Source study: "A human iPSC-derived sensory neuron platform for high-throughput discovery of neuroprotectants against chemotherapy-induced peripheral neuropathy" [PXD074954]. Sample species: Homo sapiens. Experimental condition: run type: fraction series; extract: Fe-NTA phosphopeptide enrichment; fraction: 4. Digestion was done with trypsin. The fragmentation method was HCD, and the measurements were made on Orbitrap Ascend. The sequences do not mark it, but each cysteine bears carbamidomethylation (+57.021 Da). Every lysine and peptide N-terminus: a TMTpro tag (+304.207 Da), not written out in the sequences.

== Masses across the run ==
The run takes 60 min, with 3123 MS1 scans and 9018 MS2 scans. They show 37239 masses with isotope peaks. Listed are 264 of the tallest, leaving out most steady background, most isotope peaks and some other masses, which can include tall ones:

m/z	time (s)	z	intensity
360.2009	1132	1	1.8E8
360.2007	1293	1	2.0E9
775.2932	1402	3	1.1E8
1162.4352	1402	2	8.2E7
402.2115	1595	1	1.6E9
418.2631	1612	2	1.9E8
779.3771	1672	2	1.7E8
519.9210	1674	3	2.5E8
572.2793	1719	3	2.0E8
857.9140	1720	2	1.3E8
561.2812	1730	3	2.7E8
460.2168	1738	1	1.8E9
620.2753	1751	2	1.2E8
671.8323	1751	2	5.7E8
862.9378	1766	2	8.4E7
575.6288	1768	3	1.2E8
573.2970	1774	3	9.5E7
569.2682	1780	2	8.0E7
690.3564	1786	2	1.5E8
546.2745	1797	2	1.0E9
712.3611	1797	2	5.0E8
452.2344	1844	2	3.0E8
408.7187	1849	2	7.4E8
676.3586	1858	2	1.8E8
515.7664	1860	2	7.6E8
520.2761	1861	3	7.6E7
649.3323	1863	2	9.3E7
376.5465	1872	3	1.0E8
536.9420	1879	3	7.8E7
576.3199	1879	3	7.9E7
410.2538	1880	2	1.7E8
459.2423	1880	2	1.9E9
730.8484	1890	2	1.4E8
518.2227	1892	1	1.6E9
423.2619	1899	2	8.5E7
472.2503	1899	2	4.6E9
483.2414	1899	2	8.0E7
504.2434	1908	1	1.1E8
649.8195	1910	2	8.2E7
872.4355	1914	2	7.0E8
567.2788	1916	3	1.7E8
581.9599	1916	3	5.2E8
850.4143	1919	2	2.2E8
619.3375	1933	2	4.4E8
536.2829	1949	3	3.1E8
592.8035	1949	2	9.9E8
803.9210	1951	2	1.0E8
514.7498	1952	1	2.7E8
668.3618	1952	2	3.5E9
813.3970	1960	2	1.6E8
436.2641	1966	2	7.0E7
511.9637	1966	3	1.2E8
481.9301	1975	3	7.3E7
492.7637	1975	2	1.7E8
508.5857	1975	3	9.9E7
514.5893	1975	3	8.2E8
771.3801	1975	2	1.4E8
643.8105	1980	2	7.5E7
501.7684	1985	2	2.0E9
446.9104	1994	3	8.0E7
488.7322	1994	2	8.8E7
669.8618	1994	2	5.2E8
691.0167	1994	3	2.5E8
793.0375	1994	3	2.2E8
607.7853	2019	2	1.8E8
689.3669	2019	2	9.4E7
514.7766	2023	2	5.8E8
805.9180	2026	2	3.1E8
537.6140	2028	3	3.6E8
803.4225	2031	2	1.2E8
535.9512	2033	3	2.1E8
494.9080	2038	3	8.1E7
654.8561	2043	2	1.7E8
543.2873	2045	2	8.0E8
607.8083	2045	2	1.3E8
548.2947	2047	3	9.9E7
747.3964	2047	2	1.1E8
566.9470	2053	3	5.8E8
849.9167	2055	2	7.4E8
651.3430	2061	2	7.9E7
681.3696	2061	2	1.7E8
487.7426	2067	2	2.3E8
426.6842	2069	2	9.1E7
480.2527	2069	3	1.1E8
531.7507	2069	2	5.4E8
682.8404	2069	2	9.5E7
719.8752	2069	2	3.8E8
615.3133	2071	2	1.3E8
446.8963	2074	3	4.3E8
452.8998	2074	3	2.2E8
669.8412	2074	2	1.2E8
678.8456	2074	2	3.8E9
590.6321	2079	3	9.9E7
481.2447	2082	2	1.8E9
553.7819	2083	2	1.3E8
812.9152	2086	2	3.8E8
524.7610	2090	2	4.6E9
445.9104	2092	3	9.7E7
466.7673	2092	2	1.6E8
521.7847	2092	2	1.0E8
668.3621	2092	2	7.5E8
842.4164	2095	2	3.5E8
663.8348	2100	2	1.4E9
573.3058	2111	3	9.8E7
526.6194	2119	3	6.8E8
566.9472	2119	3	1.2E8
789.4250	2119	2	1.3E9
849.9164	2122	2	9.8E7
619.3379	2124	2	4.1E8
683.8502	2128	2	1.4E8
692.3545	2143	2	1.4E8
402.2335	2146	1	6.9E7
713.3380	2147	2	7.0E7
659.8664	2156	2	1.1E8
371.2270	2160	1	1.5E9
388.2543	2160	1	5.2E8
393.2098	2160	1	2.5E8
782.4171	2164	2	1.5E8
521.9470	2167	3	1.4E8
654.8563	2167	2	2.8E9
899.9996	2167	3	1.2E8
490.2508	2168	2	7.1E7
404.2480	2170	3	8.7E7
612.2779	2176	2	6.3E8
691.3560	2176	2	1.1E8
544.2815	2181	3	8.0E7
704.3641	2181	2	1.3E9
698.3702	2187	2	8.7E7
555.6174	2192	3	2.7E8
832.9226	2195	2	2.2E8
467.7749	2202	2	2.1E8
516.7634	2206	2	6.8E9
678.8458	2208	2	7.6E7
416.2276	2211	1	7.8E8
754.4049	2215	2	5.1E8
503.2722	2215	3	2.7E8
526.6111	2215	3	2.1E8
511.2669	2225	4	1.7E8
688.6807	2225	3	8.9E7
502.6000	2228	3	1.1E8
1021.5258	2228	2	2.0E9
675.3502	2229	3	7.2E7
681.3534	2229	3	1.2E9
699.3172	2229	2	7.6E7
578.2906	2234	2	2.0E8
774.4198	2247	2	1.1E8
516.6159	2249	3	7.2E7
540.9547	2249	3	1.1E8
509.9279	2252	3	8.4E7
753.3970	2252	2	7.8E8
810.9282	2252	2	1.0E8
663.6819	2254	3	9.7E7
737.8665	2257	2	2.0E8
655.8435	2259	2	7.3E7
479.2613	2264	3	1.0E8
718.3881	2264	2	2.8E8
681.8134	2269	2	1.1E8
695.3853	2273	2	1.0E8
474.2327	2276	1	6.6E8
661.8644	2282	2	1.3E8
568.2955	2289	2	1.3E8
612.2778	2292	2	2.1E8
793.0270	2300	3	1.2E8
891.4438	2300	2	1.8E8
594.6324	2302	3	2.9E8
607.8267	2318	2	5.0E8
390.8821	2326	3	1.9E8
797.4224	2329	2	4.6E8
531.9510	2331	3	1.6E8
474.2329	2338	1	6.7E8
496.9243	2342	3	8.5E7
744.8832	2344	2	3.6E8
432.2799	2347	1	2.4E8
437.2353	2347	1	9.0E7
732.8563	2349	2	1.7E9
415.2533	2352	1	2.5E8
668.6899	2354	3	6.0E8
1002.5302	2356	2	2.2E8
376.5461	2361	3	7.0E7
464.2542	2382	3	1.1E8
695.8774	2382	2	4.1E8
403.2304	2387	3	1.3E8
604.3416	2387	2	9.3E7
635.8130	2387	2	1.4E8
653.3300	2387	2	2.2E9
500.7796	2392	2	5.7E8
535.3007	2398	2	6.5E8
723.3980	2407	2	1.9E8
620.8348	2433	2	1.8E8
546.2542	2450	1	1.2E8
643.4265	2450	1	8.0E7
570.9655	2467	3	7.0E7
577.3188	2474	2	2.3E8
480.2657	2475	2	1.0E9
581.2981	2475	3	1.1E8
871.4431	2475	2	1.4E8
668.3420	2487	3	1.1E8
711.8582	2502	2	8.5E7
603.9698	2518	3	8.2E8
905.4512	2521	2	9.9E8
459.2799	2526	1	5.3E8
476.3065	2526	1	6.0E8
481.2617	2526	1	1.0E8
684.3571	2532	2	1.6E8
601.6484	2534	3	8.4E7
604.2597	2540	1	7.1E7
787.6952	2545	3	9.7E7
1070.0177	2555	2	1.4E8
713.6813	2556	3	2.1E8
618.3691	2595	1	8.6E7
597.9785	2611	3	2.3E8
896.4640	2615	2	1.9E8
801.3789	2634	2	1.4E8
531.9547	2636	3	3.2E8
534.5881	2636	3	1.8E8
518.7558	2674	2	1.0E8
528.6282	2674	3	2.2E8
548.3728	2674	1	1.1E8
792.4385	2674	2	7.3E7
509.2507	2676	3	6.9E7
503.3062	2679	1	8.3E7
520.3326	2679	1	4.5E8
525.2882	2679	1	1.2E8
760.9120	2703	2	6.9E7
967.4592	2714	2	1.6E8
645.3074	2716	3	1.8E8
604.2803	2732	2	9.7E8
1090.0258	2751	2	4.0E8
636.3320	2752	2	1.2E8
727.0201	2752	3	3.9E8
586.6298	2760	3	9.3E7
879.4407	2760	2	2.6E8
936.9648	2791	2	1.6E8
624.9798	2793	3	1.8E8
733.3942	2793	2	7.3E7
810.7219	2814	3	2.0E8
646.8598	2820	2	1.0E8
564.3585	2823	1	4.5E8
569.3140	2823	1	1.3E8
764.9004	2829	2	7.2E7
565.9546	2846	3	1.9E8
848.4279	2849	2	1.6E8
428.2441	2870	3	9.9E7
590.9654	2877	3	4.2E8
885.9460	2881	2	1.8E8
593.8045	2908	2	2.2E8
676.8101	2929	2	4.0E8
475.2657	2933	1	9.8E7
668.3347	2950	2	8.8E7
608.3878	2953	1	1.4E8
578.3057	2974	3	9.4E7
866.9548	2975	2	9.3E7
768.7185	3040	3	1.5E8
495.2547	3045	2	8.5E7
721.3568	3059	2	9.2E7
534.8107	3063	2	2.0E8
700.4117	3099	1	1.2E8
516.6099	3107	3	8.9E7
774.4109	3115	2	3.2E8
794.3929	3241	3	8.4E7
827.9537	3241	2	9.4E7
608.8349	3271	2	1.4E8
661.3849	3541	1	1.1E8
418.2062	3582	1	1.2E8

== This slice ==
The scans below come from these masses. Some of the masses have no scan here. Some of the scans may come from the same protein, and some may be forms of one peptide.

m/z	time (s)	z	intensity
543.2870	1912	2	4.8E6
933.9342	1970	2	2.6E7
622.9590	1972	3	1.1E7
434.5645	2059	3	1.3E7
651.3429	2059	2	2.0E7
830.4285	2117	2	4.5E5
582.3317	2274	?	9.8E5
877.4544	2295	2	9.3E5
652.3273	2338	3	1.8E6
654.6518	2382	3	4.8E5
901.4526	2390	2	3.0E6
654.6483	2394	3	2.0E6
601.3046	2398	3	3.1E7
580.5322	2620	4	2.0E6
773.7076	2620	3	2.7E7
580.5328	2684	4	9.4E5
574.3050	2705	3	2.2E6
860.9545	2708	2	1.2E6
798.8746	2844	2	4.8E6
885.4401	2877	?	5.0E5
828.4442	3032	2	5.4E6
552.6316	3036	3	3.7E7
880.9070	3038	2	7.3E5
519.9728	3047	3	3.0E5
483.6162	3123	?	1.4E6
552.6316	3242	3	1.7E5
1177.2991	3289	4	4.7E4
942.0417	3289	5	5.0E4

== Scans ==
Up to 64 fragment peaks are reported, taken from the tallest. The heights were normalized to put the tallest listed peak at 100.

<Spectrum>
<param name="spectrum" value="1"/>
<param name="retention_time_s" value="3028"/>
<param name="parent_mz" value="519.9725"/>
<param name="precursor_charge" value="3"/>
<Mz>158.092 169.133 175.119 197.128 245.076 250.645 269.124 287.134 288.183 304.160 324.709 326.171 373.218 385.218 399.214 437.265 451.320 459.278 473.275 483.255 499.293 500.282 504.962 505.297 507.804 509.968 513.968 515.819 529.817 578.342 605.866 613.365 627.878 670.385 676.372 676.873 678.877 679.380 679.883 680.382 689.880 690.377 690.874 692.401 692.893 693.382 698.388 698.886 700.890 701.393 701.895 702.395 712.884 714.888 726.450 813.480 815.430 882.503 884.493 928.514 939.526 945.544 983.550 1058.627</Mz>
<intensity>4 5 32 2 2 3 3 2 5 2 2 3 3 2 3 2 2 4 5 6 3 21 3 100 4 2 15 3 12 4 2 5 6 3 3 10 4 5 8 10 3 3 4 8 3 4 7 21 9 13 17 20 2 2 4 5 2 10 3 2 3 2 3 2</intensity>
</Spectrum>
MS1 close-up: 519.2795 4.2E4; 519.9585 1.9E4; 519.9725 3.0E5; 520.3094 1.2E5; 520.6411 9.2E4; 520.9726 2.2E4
Fragment matches: y1-NH3 at 158.092, y1 at 175.119, y4^2 at 250.645, y2-NH3 at 287.134, b2^2 at 288.183, y2 at 304.160, internal PVE at 326.171, b4^2 at 373.218, y3-H2O at 385.218, b6^2 at 473.275, y4-NH3 at 483.255, y4 at 500.282, p-H2O^3 at 513.968, b7^2 at 529.817, b8^2 at 578.342, y5 at 613.365, b9^2 at 627.878, b10^2 at 692.401, y6 at 726.450, y7 at 813.480, b5-NH3 at 815.430, y8 at 882.503, b6-NH3 at 928.514, b6 at 945.544, y9 at 983.550, b7 at 1058.627
Proposed sequence: NRTS[Dehydrated]SIIPVER
Assignment confidence: 80%
Could also be: NRT[Dehydrated]SSIIPVER [10%]
The doubt is over which residue is modified.

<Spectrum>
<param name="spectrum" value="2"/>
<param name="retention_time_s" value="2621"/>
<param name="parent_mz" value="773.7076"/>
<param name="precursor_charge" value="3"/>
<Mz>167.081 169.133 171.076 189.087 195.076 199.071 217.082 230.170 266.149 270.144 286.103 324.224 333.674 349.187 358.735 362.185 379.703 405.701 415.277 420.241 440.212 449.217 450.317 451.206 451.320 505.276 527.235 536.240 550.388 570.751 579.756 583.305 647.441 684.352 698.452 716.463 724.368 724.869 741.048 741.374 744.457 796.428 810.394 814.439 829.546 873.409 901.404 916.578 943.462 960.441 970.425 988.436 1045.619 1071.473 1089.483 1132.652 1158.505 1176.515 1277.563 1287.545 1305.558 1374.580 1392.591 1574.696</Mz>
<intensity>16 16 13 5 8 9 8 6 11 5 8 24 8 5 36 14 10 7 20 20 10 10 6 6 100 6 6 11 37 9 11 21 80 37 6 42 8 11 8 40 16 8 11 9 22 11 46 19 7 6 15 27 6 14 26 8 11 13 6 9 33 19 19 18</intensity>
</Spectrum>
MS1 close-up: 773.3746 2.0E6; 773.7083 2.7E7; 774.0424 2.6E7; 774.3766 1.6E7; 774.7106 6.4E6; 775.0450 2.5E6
Fragment matches: internal ST-H2O at 171.076, internal ST at 189.087, internal SE-H2O at 199.071, internal SE at 217.082, y3^2 at 324.224, y4-H3PO4^2 at 358.735, y5-H3PO4^2 at 415.277, b1 at 420.241, y1 at 451.320, y2 at 550.388, b2 at 583.305, y3 at 647.441, b3 at 684.352, y4-H3PO4 at 716.463, p-H3PO4^3 at 741.048, b4 at 741.374, y4-H2O at 796.428, y4 at 814.439, y5-H3PO4 at 829.546, a5 at 873.409, b5 at 901.404, y6-H3PO4 at 916.578, a6 at 960.441, b6-H2O at 970.425, b6 at 988.436, y7-H3PO4 at 1045.619, b7-H2O at 1071.473, b7 at 1089.483, y8-H3PO4 at 1132.652, b8-H2O at 1158.505, b8 at 1176.515, a9 at 1277.563, b9-H2O at 1287.545, b9 at 1305.558, b10-H2O at 1374.580, b10 at 1392.591, b12-H3PO4 at 1574.696
Proposed sequence: DYTGCSTSESLS[Phospho]PVK
Assignment confidence: 99%

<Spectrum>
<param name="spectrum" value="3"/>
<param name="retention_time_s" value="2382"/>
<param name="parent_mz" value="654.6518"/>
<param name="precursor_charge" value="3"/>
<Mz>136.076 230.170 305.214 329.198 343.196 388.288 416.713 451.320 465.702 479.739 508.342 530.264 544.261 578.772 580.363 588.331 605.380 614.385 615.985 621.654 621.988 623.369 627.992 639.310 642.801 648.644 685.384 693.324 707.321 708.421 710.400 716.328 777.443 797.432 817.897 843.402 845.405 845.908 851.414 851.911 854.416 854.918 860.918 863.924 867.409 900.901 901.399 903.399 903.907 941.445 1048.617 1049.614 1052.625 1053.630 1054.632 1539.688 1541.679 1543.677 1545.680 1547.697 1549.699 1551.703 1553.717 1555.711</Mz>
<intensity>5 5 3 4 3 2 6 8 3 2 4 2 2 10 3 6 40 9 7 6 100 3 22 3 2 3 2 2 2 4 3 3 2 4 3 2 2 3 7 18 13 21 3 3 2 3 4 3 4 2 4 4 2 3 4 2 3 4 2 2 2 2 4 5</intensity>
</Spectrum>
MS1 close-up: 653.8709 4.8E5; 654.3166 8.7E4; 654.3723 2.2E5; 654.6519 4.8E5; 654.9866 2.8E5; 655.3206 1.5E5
Fragment matches: imm. Y at 136.076, intact tag at 305.214, y1 at 451.320, b5^2 at 479.739, b6^2 at 544.261, b7-H3PO4^2 at 578.772, y2 at 580.363, p-H3PO4^3 at 621.988, b3 at 639.310, b8-H3PO4^2 at 642.801, p-H2O^3 at 648.644, b9-H3PO4^2 at 707.321, y3 at 708.421, y4-H3PO4 at 777.443, b5-NH3 at 941.445
Proposed sequence: CSSYRES[Phospho]QEK
Assignment confidence: 65%
Could also be: anything else [35%]

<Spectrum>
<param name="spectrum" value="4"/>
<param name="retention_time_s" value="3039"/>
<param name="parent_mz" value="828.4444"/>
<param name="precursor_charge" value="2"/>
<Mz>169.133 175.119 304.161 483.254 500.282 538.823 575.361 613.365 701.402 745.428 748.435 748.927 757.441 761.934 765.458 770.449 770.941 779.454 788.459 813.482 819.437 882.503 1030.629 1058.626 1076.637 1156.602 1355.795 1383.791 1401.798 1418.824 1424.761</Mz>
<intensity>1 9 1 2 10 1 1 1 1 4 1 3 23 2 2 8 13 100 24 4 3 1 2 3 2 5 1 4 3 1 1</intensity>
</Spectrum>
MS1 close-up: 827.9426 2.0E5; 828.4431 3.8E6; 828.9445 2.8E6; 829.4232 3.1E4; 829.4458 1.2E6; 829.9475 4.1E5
Fragment matches: y1 at 175.119, y2 at 304.161, y4-NH3 at 483.254, y4 at 500.282, b2 at 575.361, y5 at 613.365, b4-H3PO4 at 745.428, p-H3PO4^2 at 779.454, y7 at 813.482, p-H2O^2 at 819.437, y8-H3PO4 at 882.503, b7-H3PO4 at 1058.626, b7 at 1156.602, b10-H3PO4 at 1383.791
Proposed sequence: NRTS[Phospho]SIIPVER
Assignment confidence: 90%

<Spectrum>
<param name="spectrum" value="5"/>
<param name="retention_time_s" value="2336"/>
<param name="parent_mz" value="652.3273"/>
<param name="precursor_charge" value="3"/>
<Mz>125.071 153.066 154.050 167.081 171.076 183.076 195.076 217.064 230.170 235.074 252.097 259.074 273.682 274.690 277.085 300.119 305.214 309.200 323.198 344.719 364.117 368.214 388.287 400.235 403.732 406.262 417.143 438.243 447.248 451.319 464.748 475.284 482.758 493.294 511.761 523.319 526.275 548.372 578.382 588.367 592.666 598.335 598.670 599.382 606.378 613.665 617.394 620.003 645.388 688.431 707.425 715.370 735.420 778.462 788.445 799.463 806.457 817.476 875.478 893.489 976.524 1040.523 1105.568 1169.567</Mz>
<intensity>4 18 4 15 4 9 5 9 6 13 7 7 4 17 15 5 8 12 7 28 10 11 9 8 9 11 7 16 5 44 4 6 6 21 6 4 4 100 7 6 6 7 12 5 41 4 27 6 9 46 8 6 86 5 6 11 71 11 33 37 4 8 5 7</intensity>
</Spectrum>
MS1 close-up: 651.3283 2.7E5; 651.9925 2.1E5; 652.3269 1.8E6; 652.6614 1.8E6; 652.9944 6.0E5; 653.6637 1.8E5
Fragment matches: internal SM[Oxidation]-H2O at 217.064, internal SM[Oxidation] at 235.074, internal M[Oxidation]E-H2O at 259.074, y2^2 at 274.690, internal M[Oxidation]E at 277.085, intact tag at 305.214, y3-H3PO4^2 at 309.200, y4-H3PO4^2 at 344.719, internal SM[Oxidation]E at 364.117, b1 at 406.262, y1 at 451.319, b2-H2O at 475.284, y6-H3PO4^2 at 482.758, b2 at 493.294, y7-H3PO4^2 at 526.275, y2 at 548.372, a3 at 578.382, b3-H2O at 588.367, b3 at 606.378, y3-H3PO4 at 617.394, y4-H3PO4 at 688.431, a4 at 707.425, y3 at 715.370, b4 at 735.420, a5 at 778.462, b5-H2O at 788.445, b5 at 806.457, y5-H3PO4 at 817.476, b6-H2O at 875.478, b6 at 893.489, b7-CH4SO at 976.524, b7 at 1040.523, b8-CH4SO at 1105.568, b8 at 1169.567
Proposed sequence: TSLEASM[Oxidation]EAS[Phospho]PK
Assignment confidence: 99%

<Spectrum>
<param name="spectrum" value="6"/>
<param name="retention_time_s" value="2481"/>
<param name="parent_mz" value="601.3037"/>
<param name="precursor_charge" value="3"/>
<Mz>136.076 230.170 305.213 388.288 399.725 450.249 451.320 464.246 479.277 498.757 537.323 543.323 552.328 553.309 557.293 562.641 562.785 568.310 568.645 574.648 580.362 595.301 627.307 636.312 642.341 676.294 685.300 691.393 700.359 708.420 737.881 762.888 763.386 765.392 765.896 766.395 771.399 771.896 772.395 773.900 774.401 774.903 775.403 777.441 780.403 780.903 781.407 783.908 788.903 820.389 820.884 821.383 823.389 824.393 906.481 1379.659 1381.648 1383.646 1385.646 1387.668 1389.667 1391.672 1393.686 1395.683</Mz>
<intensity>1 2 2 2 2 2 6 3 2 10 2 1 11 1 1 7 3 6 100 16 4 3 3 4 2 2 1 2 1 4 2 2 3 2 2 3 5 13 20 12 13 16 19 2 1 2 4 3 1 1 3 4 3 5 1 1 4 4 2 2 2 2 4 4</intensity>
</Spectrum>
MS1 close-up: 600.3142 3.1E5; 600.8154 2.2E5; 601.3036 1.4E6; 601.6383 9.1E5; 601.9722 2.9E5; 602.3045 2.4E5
Fragment matches: imm. Y at 136.076, intact tag at 305.213, b4^2 at 399.725, y1 at 451.320, b5^2 at 464.246, b2 at 479.277, b6-H3PO4^2 at 498.757, b7-H3PO4^2 at 562.785, p-H3PO4^3 at 568.645, y2 at 580.362, p-H2O^3 at 595.301, b8-H3PO4^2 at 627.307, b3 at 642.341, b8^2 at 676.294, y3-NH3 at 691.393, y3 at 708.420, y4-H3PO4 at 777.441, y5-H3PO4 at 906.481
Proposed sequence: SSYRES[Phospho]QEK
Assignment confidence: 99%

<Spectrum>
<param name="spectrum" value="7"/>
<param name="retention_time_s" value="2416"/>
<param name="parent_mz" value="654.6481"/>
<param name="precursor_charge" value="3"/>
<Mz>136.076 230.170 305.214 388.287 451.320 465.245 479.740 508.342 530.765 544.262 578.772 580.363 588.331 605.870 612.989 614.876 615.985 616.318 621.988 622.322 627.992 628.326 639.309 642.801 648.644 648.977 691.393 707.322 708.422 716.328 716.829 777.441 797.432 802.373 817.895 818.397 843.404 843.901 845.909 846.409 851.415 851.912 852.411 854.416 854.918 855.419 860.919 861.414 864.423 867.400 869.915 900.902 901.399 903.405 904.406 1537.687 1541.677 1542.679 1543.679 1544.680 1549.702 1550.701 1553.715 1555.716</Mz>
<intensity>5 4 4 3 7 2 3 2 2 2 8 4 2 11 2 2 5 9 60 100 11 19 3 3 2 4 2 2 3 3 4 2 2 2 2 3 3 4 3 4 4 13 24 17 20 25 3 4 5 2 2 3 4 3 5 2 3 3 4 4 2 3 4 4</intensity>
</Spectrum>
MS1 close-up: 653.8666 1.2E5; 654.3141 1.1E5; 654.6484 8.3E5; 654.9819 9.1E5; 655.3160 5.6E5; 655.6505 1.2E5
Against scan 6, the neutral mass is about 160.03 Da heavier. The peaks in common include scan 6's y1, y2 and y3. Shifted by that mass, divided by the ion's charge: that scan's b2 to 639.309 (b3 here), b3 to 802.373 (b4 here), b4^2 to 479.740 (b5^2 here), b5^2 to 544.262 (b6^2 here).
Fragment matches: imm. Y at 136.076, intact tag at 305.214, y1 at 451.320, b1 at 465.245, b5^2 at 479.740, b6^2 at 544.262, b7-H3PO4^2 at 578.772, y2 at 580.363, p-H3PO4^3 at 621.988, p-H3PO4^3 M+1 at 622.322, b3 at 639.309, b8-H3PO4^2 at 642.801, p-H2O^3 at 648.644, p-NH3^3 at 648.977, y3-NH3 at 691.393, b9-H3PO4^2 at 707.322, y3 at 708.422, y4-H3PO4 at 777.441, b4 at 802.373
Proposed sequence: CSSYRES[Phospho]QEK
Assignment confidence: 98%

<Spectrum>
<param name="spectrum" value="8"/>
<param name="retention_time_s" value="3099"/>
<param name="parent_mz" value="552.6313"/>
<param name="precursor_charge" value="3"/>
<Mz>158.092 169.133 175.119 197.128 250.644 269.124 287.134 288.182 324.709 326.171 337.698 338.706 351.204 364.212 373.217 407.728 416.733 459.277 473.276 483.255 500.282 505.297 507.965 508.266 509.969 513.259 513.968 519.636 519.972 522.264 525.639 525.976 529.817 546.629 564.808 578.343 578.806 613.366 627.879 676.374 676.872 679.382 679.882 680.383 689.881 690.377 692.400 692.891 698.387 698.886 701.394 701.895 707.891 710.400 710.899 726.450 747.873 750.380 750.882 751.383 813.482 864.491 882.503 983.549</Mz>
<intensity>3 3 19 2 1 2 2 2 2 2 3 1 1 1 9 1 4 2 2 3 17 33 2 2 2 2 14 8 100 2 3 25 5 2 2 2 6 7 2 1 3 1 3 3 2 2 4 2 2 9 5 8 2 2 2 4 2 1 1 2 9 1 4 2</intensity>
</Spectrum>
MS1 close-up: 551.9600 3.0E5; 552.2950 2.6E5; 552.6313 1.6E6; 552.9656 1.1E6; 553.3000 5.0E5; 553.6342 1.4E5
The same neutral mass as scan 4, at another charge. The peaks in common include that scan's y1, y4, y5 and y7.
Fragment matches: y1-NH3 at 158.092, internal PV-CO at 169.133, y1 at 175.119, internal PV at 197.128, y4^2 at 250.644, y2-NH3 at 287.134, b2^2 at 288.182, internal PVE at 326.171, b3^2 at 338.706, b4-H3PO4^2 at 373.217, b5-H3PO4^2 at 416.733, b6-H3PO4^2 at 473.276, y4-NH3 at 483.255, y4 at 500.282, b6-H2O^2 at 513.259, p-H3PO4^3 at 519.972, b6^2 at 522.264, b7-H3PO4^2 at 529.817, p-H2O^3 at 546.629, b8-H3PO4^2 at 578.343, b7^2 at 578.806, y5 at 613.366, b9-H3PO4^2 at 627.879, b9^2 at 676.872, b10-H3PO4^2 at 692.400, y6 at 726.450, y7 at 813.482, y8-H3PO4 at 882.503, y9-H3PO4 at 983.549
Proposed sequence: NRTS[Phospho]SIIPVER
Assignment confidence: 95%

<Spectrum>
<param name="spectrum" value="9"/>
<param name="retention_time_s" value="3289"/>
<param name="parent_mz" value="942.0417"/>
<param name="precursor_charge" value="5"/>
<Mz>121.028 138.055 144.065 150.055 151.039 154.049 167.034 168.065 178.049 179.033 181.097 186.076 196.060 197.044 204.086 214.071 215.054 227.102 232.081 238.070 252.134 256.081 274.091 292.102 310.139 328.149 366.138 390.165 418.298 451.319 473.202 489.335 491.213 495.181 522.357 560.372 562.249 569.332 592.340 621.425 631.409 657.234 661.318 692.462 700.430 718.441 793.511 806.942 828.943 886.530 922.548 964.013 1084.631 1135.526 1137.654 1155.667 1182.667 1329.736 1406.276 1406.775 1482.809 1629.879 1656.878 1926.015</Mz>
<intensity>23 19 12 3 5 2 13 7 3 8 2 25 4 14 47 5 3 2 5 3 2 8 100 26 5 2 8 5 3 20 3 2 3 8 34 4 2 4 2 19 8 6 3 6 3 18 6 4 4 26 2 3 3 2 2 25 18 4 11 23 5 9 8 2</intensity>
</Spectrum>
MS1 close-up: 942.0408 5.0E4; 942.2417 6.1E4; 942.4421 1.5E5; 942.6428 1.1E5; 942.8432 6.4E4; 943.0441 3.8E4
Fragment matches: ox HexNAc fragment at 138.055, ox HexNAc fragment at 144.065, ox HexNAc-2H2O at 168.065, ox HexNAc-H2O at 186.076, ox HexNAc at 204.086, internal PE at 227.102, ox NeuAc-H2O at 274.091, ox NeuAc at 292.102, internal PET-H2O at 310.139, internal PET at 328.149, ox HexHexNAc at 366.138, internal PYE at 390.165, b1 at 418.298, y1 at 451.319, b2 at 489.335, internal PYET at 491.213, y2 at 522.357, b3 at 560.372, internal PYETA at 562.249, y3 at 621.425, b4 at 631.409, ox HexHexNAcNeuAc at 657.234, internal PYETAV at 661.318, y4 at 692.462, b5-H2O at 700.430, b5 at 718.441, y5 at 793.511, y12^2 at 828.943, b7 at 886.530, y6 at 922.548, b9 at 1084.631, b10-H2O at 1137.654, b10 at 1155.667, y8 at 1182.667, y9 at 1329.736, Y0^2 at 1406.276, Y0^2 M+1 at 1406.775, b13 at 1482.809, b14 at 1629.879, y12 at 1656.878, y15 at 1926.015
Proposed sequence: LAAASPAPTAPETFPYETAVAK + O-linked sugar of composition HexNAc2Hex2NeuAc4 (+1894.646 Da) (site open)
Assignment confidence: 90%

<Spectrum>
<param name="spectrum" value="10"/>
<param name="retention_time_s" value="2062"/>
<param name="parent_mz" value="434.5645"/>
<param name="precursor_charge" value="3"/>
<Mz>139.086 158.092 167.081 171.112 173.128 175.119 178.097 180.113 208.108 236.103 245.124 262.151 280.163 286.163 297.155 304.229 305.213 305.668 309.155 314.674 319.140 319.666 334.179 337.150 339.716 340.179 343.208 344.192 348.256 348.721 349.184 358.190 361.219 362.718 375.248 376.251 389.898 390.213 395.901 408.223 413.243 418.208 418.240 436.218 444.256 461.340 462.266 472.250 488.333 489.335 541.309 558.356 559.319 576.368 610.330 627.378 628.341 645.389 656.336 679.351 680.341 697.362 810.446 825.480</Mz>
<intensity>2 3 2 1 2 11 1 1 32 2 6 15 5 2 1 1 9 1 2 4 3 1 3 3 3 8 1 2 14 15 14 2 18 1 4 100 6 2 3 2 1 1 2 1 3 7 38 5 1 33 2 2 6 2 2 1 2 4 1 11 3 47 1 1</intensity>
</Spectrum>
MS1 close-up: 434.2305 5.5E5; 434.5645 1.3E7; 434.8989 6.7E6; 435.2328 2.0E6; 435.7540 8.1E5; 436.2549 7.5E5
Fragment matches: y1-NH3 at 158.092, y1 at 175.119, y2-NH3 at 245.124, y2 at 262.151, y5^2 at 280.163, intact tag at 305.213, y6-H3PO4^2 at 314.674, y3-H2O at 343.208, y3-NH3 at 344.192, a1 at 348.256, y7-H3PO4^2 at 358.190, y3 at 361.219, b1 at 376.251, y4-H2O at 444.256, a2 at 461.340, y4 at 462.266, b2 at 489.335, y5-H2O at 541.309, b3-H2O at 558.356, y5 at 559.319, b3 at 576.368, y6-H3PO4 at 628.341, b4-H3PO4 at 645.389
Proposed sequence: AISS[Phospho]PTVSR
Assignment confidence: 98%

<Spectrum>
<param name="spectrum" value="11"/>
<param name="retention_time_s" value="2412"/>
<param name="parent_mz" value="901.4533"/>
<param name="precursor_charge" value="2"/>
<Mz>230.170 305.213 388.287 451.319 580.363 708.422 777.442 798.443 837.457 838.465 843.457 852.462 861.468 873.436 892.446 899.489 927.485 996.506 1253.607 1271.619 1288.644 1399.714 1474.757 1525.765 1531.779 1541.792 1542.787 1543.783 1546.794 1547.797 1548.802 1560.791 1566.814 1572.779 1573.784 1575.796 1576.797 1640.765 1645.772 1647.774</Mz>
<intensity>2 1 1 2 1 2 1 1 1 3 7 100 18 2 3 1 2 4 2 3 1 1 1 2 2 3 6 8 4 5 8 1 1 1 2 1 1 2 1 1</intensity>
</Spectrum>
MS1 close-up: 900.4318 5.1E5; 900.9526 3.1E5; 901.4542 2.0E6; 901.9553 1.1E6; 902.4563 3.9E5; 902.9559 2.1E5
Same neutral mass as scan 6, at another charge. Recurring here: that scan's y1, y2 and y3.
Fragment matches: intact tag at 305.213, y1 at 451.319, y2 at 580.363, y3 at 708.422, y4-H3PO4 at 777.442, b4 at 798.443, p-H3PO4^2 at 852.462, p-H2O^2 at 892.446, a5 at 899.489, b5 at 927.485, b6-H3PO4 at 996.506, b8-H3PO4 at 1253.607
Proposed sequence: SSYRES[Phospho]QEK
Assignment confidence: 85%
Could also be: anything else [15%]

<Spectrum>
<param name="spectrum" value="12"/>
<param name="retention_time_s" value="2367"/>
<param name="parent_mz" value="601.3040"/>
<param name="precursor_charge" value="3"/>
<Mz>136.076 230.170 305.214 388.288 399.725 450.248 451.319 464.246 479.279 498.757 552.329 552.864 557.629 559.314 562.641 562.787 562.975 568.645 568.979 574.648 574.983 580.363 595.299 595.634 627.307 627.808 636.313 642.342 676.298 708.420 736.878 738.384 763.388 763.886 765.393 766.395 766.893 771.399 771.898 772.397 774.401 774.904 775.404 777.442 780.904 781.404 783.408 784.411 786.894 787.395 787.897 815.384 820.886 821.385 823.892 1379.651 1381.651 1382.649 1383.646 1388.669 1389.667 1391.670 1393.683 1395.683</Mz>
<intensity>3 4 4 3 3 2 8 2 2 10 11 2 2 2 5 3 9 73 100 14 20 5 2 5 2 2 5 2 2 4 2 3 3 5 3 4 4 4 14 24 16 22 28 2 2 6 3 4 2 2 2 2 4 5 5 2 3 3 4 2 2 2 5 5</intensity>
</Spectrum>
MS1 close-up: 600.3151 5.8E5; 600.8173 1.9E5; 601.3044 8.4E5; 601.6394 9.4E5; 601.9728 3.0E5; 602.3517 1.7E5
The same precursor as scan 6, but 2 min earlier. Recurring here: scan 6's b2, b3, b4^2, b5^2, b8^2, y1, y2 and y3.
Fragment matches: imm. Y at 136.076, intact tag at 305.214, b4^2 at 399.725, y1 at 451.319, b5^2 at 464.246, b2 at 479.279, b6-H3PO4^2 at 498.757, b7-H3PO4^2 at 562.787, p-H3PO4^3 at 568.645, p-H3PO4^3 M+1 at 568.979, y2 at 580.363, p-H2O^3 at 595.299, p-NH3^3 at 595.634, b8-H3PO4^2 at 627.307, b8-H3PO4^2 M+1 at 627.808, b3 at 642.342, b8^2 at 676.298, y3 at 708.420, y4-H3PO4 at 777.442
Proposed sequence: SSYRES[Phospho]QEK
Assignment confidence: 95%

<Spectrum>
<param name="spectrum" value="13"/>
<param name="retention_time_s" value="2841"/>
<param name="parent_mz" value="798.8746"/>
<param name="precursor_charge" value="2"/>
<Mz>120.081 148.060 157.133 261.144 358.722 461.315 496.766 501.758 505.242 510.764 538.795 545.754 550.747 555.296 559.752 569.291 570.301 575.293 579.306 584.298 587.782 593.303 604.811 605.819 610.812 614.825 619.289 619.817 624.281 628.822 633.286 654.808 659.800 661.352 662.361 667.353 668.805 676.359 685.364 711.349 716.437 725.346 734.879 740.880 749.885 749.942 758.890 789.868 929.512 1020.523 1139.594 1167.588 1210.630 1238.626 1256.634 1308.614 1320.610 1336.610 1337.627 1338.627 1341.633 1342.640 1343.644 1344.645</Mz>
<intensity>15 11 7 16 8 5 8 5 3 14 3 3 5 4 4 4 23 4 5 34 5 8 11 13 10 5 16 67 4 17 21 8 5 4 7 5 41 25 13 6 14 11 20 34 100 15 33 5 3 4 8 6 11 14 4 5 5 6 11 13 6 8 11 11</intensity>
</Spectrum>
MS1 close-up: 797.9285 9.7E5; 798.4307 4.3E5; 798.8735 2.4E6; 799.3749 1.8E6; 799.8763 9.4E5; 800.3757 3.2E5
Fragment matches: imm. F at 120.081, y1 at 148.060, y2 at 261.144, b1 at 461.315, b7-H3PO4^2 at 510.764, b7-H2O^2 at 550.747, b7^2 at 559.752, b8-H3PO4^2 at 584.298, b9-H3PO4^2 at 619.817, b8-H2O^2 at 624.281, b8^2 at 633.286, b9-H2O^2 at 659.800, b9^2 at 668.805, b10-H3PO4^2 at 676.359, b4-H3PO4 at 716.437, b10^2 at 725.346, p-H3PO4^2 at 749.885, p-H2O^2 at 789.868, b7-H3PO4 at 1020.523, b8-H3PO4 at 1167.588, b9-H3PO4 at 1238.626, a9 at 1308.614, b9 at 1336.610
Proposed sequence: RVSS[Phospho]GSCFALE
Assignment confidence: 55%
Could also be: RVS[Phospho]SGSCFALE [30%]; RVSSGS[Phospho]CFALE [15%]
The doubt is over which residue is modified.

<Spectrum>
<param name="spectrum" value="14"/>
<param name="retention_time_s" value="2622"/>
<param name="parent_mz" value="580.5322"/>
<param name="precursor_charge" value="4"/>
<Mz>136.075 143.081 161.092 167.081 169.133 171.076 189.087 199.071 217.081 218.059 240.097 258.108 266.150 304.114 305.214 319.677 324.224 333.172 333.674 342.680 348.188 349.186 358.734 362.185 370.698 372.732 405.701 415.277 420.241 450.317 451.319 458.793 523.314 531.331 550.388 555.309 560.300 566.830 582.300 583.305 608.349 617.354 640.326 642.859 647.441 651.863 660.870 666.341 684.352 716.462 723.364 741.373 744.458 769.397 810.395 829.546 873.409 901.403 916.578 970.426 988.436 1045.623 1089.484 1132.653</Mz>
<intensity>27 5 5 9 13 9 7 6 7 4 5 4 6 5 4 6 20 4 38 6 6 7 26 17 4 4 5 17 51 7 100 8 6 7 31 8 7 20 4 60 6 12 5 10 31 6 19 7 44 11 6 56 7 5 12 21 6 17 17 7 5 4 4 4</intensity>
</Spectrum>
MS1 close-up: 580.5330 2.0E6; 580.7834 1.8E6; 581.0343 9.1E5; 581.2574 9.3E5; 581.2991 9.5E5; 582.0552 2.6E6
Same neutral mass as scan 2, in a different charge state and at about the same time. Recurring here: that scan's b4, b5, b6, b7, y1, y2, y3 and y3^2.
Fragment matches: imm. Y at 136.075, internal ST-CO at 161.092, internal ST-H2O at 171.076, internal ST at 189.087, internal SE-H2O at 199.071, internal SE at 217.081, internal GC at 218.059, internal SES at 304.114, intact tag at 305.214, y3^2 at 324.224, y4-H3PO4^2 at 358.734, y5-H3PO4^2 at 415.277, b1 at 420.241, y1 at 451.319, y6-H3PO4^2 at 458.793, y7-H3PO4^2 at 523.314, y2 at 550.388, a2 at 555.309, y8-H3PO4^2 at 566.830, b2 at 583.305, y9-H3PO4^2 at 617.354, y3 at 647.441, y10-H3PO4^2 at 660.870, y9^2 at 666.341, b3 at 684.352, y4-H3PO4 at 716.462, b4-H2O at 723.364, b4 at 741.373, y12-H3PO4^2 at 769.397, y5-H3PO4 at 829.546, a5 at 873.409, b5 at 901.403, y6-H3PO4 at 916.578, b6-H2O at 970.426, b6 at 988.436, y7-H3PO4 at 1045.623, b7 at 1089.484, y8-H3PO4 at 1132.653
Proposed sequence: DYTGCSTSESLS[Phospho]PVK
Assignment confidence: 99%

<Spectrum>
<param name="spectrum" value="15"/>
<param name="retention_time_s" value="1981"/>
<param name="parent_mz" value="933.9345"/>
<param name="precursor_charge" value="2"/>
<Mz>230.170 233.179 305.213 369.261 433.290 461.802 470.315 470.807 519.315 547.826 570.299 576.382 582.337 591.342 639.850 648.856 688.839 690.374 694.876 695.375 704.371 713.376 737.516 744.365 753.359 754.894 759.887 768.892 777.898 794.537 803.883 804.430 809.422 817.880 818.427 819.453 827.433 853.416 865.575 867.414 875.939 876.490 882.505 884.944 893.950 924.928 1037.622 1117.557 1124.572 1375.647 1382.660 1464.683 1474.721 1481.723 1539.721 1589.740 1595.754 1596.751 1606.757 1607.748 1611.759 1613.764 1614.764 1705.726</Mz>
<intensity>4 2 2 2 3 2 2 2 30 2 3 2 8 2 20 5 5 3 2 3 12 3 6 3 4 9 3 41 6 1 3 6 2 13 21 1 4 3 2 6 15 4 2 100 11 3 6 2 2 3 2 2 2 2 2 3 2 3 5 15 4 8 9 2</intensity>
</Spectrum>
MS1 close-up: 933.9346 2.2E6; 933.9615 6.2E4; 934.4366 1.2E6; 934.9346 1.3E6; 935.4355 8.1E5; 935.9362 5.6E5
Fragment matches: intact tag at 305.213, b6^2 at 547.826, b7-H3PO4^2 at 582.337, b8-H3PO4^2 at 639.850, b8^2 at 688.839, b9-H3PO4^2 at 704.371, b1 at 737.516, b9^2 at 753.359, b10-H3PO4^2 at 768.892, b2 at 794.537, b10^2 at 817.880, b11-H3PO4^2 at 818.427, b3 at 865.575, b11^2 at 867.414, p-H3PO4^2 at 884.944, p-H2O^2 at 924.928, b5 at 1037.622
Proposed sequence: KGAGDGS[Phospho]DEEVD
Assignment confidence: 99%

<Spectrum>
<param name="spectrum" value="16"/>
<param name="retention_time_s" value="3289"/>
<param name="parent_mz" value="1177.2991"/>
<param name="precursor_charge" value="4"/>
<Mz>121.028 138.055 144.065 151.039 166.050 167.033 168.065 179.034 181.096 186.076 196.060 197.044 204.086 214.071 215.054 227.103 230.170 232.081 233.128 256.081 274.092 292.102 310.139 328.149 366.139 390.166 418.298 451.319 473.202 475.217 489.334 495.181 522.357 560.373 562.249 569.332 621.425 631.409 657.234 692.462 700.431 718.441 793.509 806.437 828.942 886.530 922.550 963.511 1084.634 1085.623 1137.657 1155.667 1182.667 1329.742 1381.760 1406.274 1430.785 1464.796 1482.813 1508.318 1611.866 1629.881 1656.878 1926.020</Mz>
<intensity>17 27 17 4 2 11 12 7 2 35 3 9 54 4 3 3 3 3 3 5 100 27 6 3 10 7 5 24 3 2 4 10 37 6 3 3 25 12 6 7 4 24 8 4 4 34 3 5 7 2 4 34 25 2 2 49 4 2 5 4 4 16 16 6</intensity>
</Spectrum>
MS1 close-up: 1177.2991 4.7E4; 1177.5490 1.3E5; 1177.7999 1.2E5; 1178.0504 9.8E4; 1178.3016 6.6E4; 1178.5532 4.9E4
Fragment matches: ox HexNAc fragment at 138.055, ox HexNAc fragment at 144.065, ox HexNAc-2H2O at 168.065, ox HexNAc-H2O at 186.076, ox HexNAc at 204.086, internal PE at 227.103, ox NeuAc-H2O at 274.092, ox NeuAc at 292.102, internal PET-H2O at 310.139, internal PET at 328.149, ox HexHexNAc at 366.139, internal PYE at 390.166, b1 at 418.298, y1 at 451.319, internal PETF at 475.217, b2 at 489.334, y2 at 522.357, b3 at 560.373, internal PYETA at 562.249, y3 at 621.425, b4 at 631.409, ox HexHexNAcNeuAc at 657.234, y4 at 692.462, b5-H2O at 700.431, b5 at 718.441, y5 at 793.509, y12^2 at 828.942, b7 at 886.530, y6 at 922.550, y15^2 at 963.511, b9 at 1084.634, y7 at 1085.623, b10-H2O at 1137.657, b10 at 1155.667, y8 at 1182.667, y9 at 1329.742, b12 at 1381.760, Y0^2 at 1406.274, y10 at 1430.785, b13-H2O at 1464.796, b13 at 1482.813, b14-H2O at 1611.866, b14 at 1629.881, y12 at 1656.878, y15 at 1926.020
Proposed sequence: LAAASPAPTAPETFPYETAVAK + O-linked sugar of composition HexNAc2Hex2NeuAc4 (+1894.646 Da) (site open)
Assignment confidence: 90%

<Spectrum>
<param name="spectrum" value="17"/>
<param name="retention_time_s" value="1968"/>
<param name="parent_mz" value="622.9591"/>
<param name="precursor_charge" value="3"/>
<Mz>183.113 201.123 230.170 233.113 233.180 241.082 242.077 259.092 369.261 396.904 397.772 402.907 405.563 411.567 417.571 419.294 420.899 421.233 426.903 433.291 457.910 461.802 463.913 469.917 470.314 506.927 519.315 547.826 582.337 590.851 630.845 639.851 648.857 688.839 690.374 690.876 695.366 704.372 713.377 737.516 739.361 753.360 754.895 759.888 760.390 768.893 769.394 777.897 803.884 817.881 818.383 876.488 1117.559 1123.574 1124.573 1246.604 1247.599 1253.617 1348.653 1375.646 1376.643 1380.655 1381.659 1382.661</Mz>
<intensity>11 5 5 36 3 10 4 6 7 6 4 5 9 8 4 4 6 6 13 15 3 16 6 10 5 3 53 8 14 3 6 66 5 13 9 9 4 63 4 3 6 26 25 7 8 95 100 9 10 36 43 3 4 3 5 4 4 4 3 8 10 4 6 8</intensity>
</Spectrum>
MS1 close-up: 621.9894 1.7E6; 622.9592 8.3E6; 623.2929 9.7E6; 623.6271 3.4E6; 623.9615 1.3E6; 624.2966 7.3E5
The same neutral mass as scan 15, at another charge and at about the same time. Recurring here: that scan's b1, b6^2, b8^2, b9^2 and b10^2.
Fragment matches: y2 at 233.113, internal EE-H2O at 241.082, internal EE at 259.092, b1^2 at 369.261, b2^2 at 397.772, b3^2 at 433.291, b4^2 at 461.802, b5^2 at 519.315, b6^2 at 547.826, b7-H3PO4^2 at 582.337, b8-H3PO4^2 at 639.851, b8^2 at 688.839, b9-H3PO4^2 at 704.372, b1 at 737.516, b9^2 at 753.360, b10-H3PO4^2 at 768.893, b10-H3PO4^2 M+1 at 769.394, b10^2 at 817.881, b10^2 M+1 at 818.383
Proposed sequence: KGAGDGS[Phospho]DEEVD
Assignment confidence: 99%

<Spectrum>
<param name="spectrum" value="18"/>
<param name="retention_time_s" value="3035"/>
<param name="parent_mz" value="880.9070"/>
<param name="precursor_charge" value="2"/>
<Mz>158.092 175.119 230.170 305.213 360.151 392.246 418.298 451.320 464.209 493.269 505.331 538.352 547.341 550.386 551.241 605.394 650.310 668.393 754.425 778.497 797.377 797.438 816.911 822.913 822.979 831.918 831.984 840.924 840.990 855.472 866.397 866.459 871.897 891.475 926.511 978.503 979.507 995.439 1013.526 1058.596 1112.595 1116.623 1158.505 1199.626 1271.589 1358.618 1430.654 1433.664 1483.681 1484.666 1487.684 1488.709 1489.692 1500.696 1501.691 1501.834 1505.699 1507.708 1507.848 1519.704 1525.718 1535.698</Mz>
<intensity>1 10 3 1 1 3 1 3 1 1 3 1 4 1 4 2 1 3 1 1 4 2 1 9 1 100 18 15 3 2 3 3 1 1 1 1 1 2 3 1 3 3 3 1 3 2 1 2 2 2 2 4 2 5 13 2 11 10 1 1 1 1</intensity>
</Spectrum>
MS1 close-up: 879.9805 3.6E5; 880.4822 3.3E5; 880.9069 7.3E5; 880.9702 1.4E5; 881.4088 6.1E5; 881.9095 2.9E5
Fragment matches: y1-NH3 at 158.092, y1 at 175.119, intact tag at 305.213, y3-NH3 at 360.151, b1 at 392.246, y4 at 464.209, b2 at 505.331, y5 at 551.241, y6 at 650.310, b3 at 668.393, y7 at 797.377, b4 at 797.438, p-H3PO4^2 at 831.918, y8-H3PO4 at 866.397, b5-H3PO4 at 866.459, p-H2O^2 at 871.897, y9-H3PO4 at 995.439, b6-H3PO4 at 1013.526, b7-H3PO4 at 1112.595, y10-H3PO4 at 1158.505, b8-H3PO4 at 1199.626, y11-H3PO4 at 1271.589, b11-H3PO4 at 1488.709
Proposed sequence: SLYES[Phospho]FVSSSDR
Assignment confidence: 99%

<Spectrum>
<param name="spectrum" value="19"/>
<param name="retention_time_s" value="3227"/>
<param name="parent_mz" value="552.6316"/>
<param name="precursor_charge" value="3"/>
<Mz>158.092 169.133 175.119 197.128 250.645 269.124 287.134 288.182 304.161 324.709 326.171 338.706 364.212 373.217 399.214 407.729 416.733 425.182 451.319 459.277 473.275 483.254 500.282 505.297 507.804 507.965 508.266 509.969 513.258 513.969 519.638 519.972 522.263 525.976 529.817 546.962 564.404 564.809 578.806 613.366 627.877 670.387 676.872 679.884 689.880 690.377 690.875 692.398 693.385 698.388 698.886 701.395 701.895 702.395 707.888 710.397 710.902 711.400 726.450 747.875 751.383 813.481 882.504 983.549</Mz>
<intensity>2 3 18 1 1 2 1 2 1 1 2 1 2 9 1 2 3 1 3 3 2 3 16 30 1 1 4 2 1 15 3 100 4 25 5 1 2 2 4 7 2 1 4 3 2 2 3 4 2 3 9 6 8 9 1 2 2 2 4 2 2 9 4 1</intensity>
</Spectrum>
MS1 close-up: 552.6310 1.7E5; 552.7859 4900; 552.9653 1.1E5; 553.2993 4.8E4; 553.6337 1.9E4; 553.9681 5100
The same precursor as scan 8, but 2 min later. Recurring here: that scan's b7^2, b9^2, y1, y4, y4^2, y5, y6 and y7.
Fragment matches: y1-NH3 at 158.092, internal PV-CO at 169.133, y1 at 175.119, internal PV at 197.128, y4^2 at 250.645, y2-NH3 at 287.134, b2^2 at 288.182, y2 at 304.161, internal PVE at 326.171, b3^2 at 338.706, b4-H3PO4^2 at 373.217, b5-H3PO4^2 at 416.733, b6-H3PO4^2 at 473.275, y4-NH3 at 483.254, y4 at 500.282, b6-H2O^2 at 513.258, p-H3PO4^3 at 519.972, b6^2 at 522.263, b7-H3PO4^2 at 529.817, b7^2 at 578.806, y5 at 613.366, b9-H3PO4^2 at 627.877, b9^2 at 676.872, b10-H3PO4^2 at 692.398, y6 at 726.450, y7 at 813.481, y8-H3PO4 at 882.504, y9-H3PO4 at 983.549
Proposed sequence: NRTS[Phospho]SIIPVER
Assignment confidence: 95%

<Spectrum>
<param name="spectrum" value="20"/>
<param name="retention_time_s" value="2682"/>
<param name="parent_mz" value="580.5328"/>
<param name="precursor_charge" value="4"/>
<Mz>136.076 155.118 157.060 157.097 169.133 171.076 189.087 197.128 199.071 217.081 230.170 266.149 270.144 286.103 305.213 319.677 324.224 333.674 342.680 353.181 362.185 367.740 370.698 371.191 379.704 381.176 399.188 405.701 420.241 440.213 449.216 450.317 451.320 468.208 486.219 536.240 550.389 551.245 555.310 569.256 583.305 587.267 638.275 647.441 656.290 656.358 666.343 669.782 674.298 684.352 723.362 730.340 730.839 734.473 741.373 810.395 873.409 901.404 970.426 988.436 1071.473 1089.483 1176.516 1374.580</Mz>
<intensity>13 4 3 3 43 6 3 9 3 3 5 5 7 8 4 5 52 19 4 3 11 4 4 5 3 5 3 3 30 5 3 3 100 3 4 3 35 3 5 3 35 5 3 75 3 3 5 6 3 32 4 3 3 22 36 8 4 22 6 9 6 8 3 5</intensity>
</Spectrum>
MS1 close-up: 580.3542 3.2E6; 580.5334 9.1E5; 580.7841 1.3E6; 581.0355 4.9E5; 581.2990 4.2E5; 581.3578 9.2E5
Same neutral mass as scan 2, at another charge. A modification may sit on another residue here, which would move the fragments between the two sites. Shared peaks include scan 2's b5, b6, b7, b8, y1, y2, y3 and y3^2.
Fragment matches: imm. Y at 136.076, internal PV-CO at 169.133, internal ST-H2O at 171.076, internal ST at 189.087, internal PV at 197.128, internal SE-H2O at 199.071, internal SE at 217.081, intact tag at 305.213, y3^2 at 324.224, y4^2 at 367.740, b1 at 420.241, y1 at 451.320, y2 at 550.389, a2 at 555.310, b2 at 583.305, y3 at 647.441, a3 at 656.358, y9^2 at 666.343, b3 at 684.352, b4-H2O at 723.362, y4 at 734.473, b4 at 741.373, a5 at 873.409, b5 at 901.404, b6-H2O at 970.426, b6 at 988.436, b7-H2O at 1071.473, b7 at 1089.483, b8 at 1176.516, b10-H3PO4 at 1374.580
Proposed sequence: DYTGCSTSES[Phospho]LSPVK
Assignment confidence: 80%
Could also be: DYTGCSTS[Phospho]ESLSPVK [10%]
The doubt is over which residue is modified.

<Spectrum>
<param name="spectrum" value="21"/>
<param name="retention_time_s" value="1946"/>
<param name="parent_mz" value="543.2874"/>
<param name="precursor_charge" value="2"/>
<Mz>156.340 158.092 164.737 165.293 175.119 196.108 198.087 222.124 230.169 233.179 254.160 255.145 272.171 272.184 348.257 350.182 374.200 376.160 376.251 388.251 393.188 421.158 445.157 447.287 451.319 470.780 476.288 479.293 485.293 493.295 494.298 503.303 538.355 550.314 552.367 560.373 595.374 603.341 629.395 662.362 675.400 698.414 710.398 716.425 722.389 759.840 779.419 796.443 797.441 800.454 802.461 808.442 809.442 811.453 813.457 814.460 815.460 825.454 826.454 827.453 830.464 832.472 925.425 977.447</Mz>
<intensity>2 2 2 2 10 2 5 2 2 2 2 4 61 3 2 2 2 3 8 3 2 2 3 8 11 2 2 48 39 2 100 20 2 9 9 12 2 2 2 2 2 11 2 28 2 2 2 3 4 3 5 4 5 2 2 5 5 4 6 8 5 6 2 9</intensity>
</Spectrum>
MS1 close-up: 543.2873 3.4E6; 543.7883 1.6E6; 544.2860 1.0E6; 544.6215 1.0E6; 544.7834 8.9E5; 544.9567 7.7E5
Fragment matches: y1-NH3 at 158.092, y1 at 175.119, y2-H2O at 254.160, y2-NH3 at 255.145, y2 at 272.171, a1 at 348.257, b1 at 376.251, y3-H2O at 421.158, b2 at 447.287, p-H3PO4^2 at 494.298, b3 at 560.373, b4-H2O at 629.395, b5-H3PO4 at 716.425
Proposed sequence: AALSS[Phospho]PR
Assignment confidence: 95%

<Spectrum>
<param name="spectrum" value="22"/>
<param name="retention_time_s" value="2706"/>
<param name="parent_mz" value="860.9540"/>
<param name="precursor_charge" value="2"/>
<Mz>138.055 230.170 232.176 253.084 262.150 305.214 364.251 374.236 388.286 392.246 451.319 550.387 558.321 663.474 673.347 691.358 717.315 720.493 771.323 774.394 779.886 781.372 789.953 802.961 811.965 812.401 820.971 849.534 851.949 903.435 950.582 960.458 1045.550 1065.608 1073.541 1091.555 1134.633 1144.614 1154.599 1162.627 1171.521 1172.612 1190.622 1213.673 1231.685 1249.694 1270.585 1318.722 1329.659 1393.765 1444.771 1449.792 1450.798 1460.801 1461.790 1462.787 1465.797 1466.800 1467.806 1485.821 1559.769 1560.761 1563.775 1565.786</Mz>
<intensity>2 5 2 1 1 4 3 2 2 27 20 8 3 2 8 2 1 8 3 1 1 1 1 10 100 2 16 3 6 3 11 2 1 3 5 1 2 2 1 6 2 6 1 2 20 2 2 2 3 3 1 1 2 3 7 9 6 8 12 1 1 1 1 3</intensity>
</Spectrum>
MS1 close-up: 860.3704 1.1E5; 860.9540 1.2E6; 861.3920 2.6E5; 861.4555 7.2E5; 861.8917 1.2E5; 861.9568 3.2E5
Fragment matches: intact tag at 305.214, a1 at 364.251, b1 at 392.246, y1 at 451.319, y2 at 550.387, b3-H3PO4 at 558.321, y3 at 663.474, b4-H3PO4 at 673.347, y4 at 720.493, b4 at 771.323, b5-H3PO4 at 774.394, p-H3PO4^2 at 811.965, y5 at 849.534, p-H2O^2 at 851.949, b6-H3PO4 at 903.435, y6 at 950.582, b7-H3PO4 at 960.458, y7 at 1065.608, b8-H3PO4 at 1073.541, y8-H3PO4 at 1134.633, b8 at 1171.521, b9-H3PO4 at 1172.612, y9-H3PO4 at 1231.685, b9 at 1270.585, y9 at 1329.659
Proposed sequence: SPS[Phospho]DTEGLVK
Assignment confidence: 98%

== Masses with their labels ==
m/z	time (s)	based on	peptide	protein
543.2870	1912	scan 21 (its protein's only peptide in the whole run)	AALSS[Phospho]PR	INTS3 (rests on one peptide)
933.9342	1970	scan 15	KGAGDGS[Phospho]DEEVD	MYH9
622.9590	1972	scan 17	KGAGDGS[Phospho]DEEVD	MYH9
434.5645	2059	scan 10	AISS[Phospho]PTVSR	TPPP
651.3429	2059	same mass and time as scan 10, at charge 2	AISS[Phospho]PTVSR	TPPP
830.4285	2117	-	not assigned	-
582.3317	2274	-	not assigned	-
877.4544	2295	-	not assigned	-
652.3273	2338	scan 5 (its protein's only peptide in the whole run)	TSLEASM[Oxidation]EAS[Phospho]PK	MAP7D3 (rests on one peptide)
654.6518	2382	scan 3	CSSYRES[Phospho]QEK (uncertain)	PTPRZ1, if the peptide is right
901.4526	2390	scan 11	SSYRES[Phospho]QEK	PTPRZ1
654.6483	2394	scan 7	CSSYRES[Phospho]QEK	PTPRZ1
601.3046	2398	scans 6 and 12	SSYRES[Phospho]QEK	PTPRZ1
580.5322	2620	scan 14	DYTGCSTSESLS[Phospho]PVK	MPZL1
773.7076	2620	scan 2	DYTGCSTSESLS[Phospho]PVK	MPZL1
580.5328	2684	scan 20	DYTGCSTSES[Phospho]LSPVK (site uncertain)	MPZL1
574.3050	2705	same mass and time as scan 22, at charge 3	SPS[Phospho]DTEGLVK	MPZL1
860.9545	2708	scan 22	SPS[Phospho]DTEGLVK	MPZL1
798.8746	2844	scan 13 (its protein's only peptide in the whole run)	RVSS[Phospho]GSCFALE (site uncertain)	MTCH1 (rests on one peptide)
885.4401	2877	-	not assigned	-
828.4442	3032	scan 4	NRTS[Phospho]SIIPVER	PTPRZ1
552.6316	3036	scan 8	NRTS[Phospho]SIIPVER	PTPRZ1
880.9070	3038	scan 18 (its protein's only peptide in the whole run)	SLYES[Phospho]FVSSSDR	NELFE (rests on one peptide)
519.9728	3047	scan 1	NRTS[Dehydrated]SIIPVER (site uncertain)	PTPRZ1
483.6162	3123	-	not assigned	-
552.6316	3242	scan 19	NRTS[Phospho]SIIPVER	PTPRZ1
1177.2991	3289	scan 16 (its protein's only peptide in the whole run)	LAAASPAPTAPETFPYETAVAK and O-linked sugar of composition HexNAc2Hex2NeuAc4 (+1894.646 Da), position not fixed by the fragments	RGMA (rests on one peptide)
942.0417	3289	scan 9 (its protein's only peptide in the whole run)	LAAASPAPTAPETFPYETAVAK, carrying O-linked sugar of composition HexNAc2Hex2NeuAc4 (+1894.646 Da) at an undetermined site	RGMA (rests on one peptide)

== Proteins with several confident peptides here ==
- Scans 1, 4, 6, 7, 8, 11, 12 and 19: 3 peptides of Receptor-type tyrosine-protein phosphatase zeta (PTPRZ1, P23471). These scans cover residues 1445-1454 and 2052-2062 of its 2315 residues. Scan 3 may belong here too.
- Scans 2, 14, 20 and 22: 2 peptides of Myelin protein zero-like protein 1 (MPZL1, O95297). These scans cover residues 199-213 and 219-228 of its 269 residues.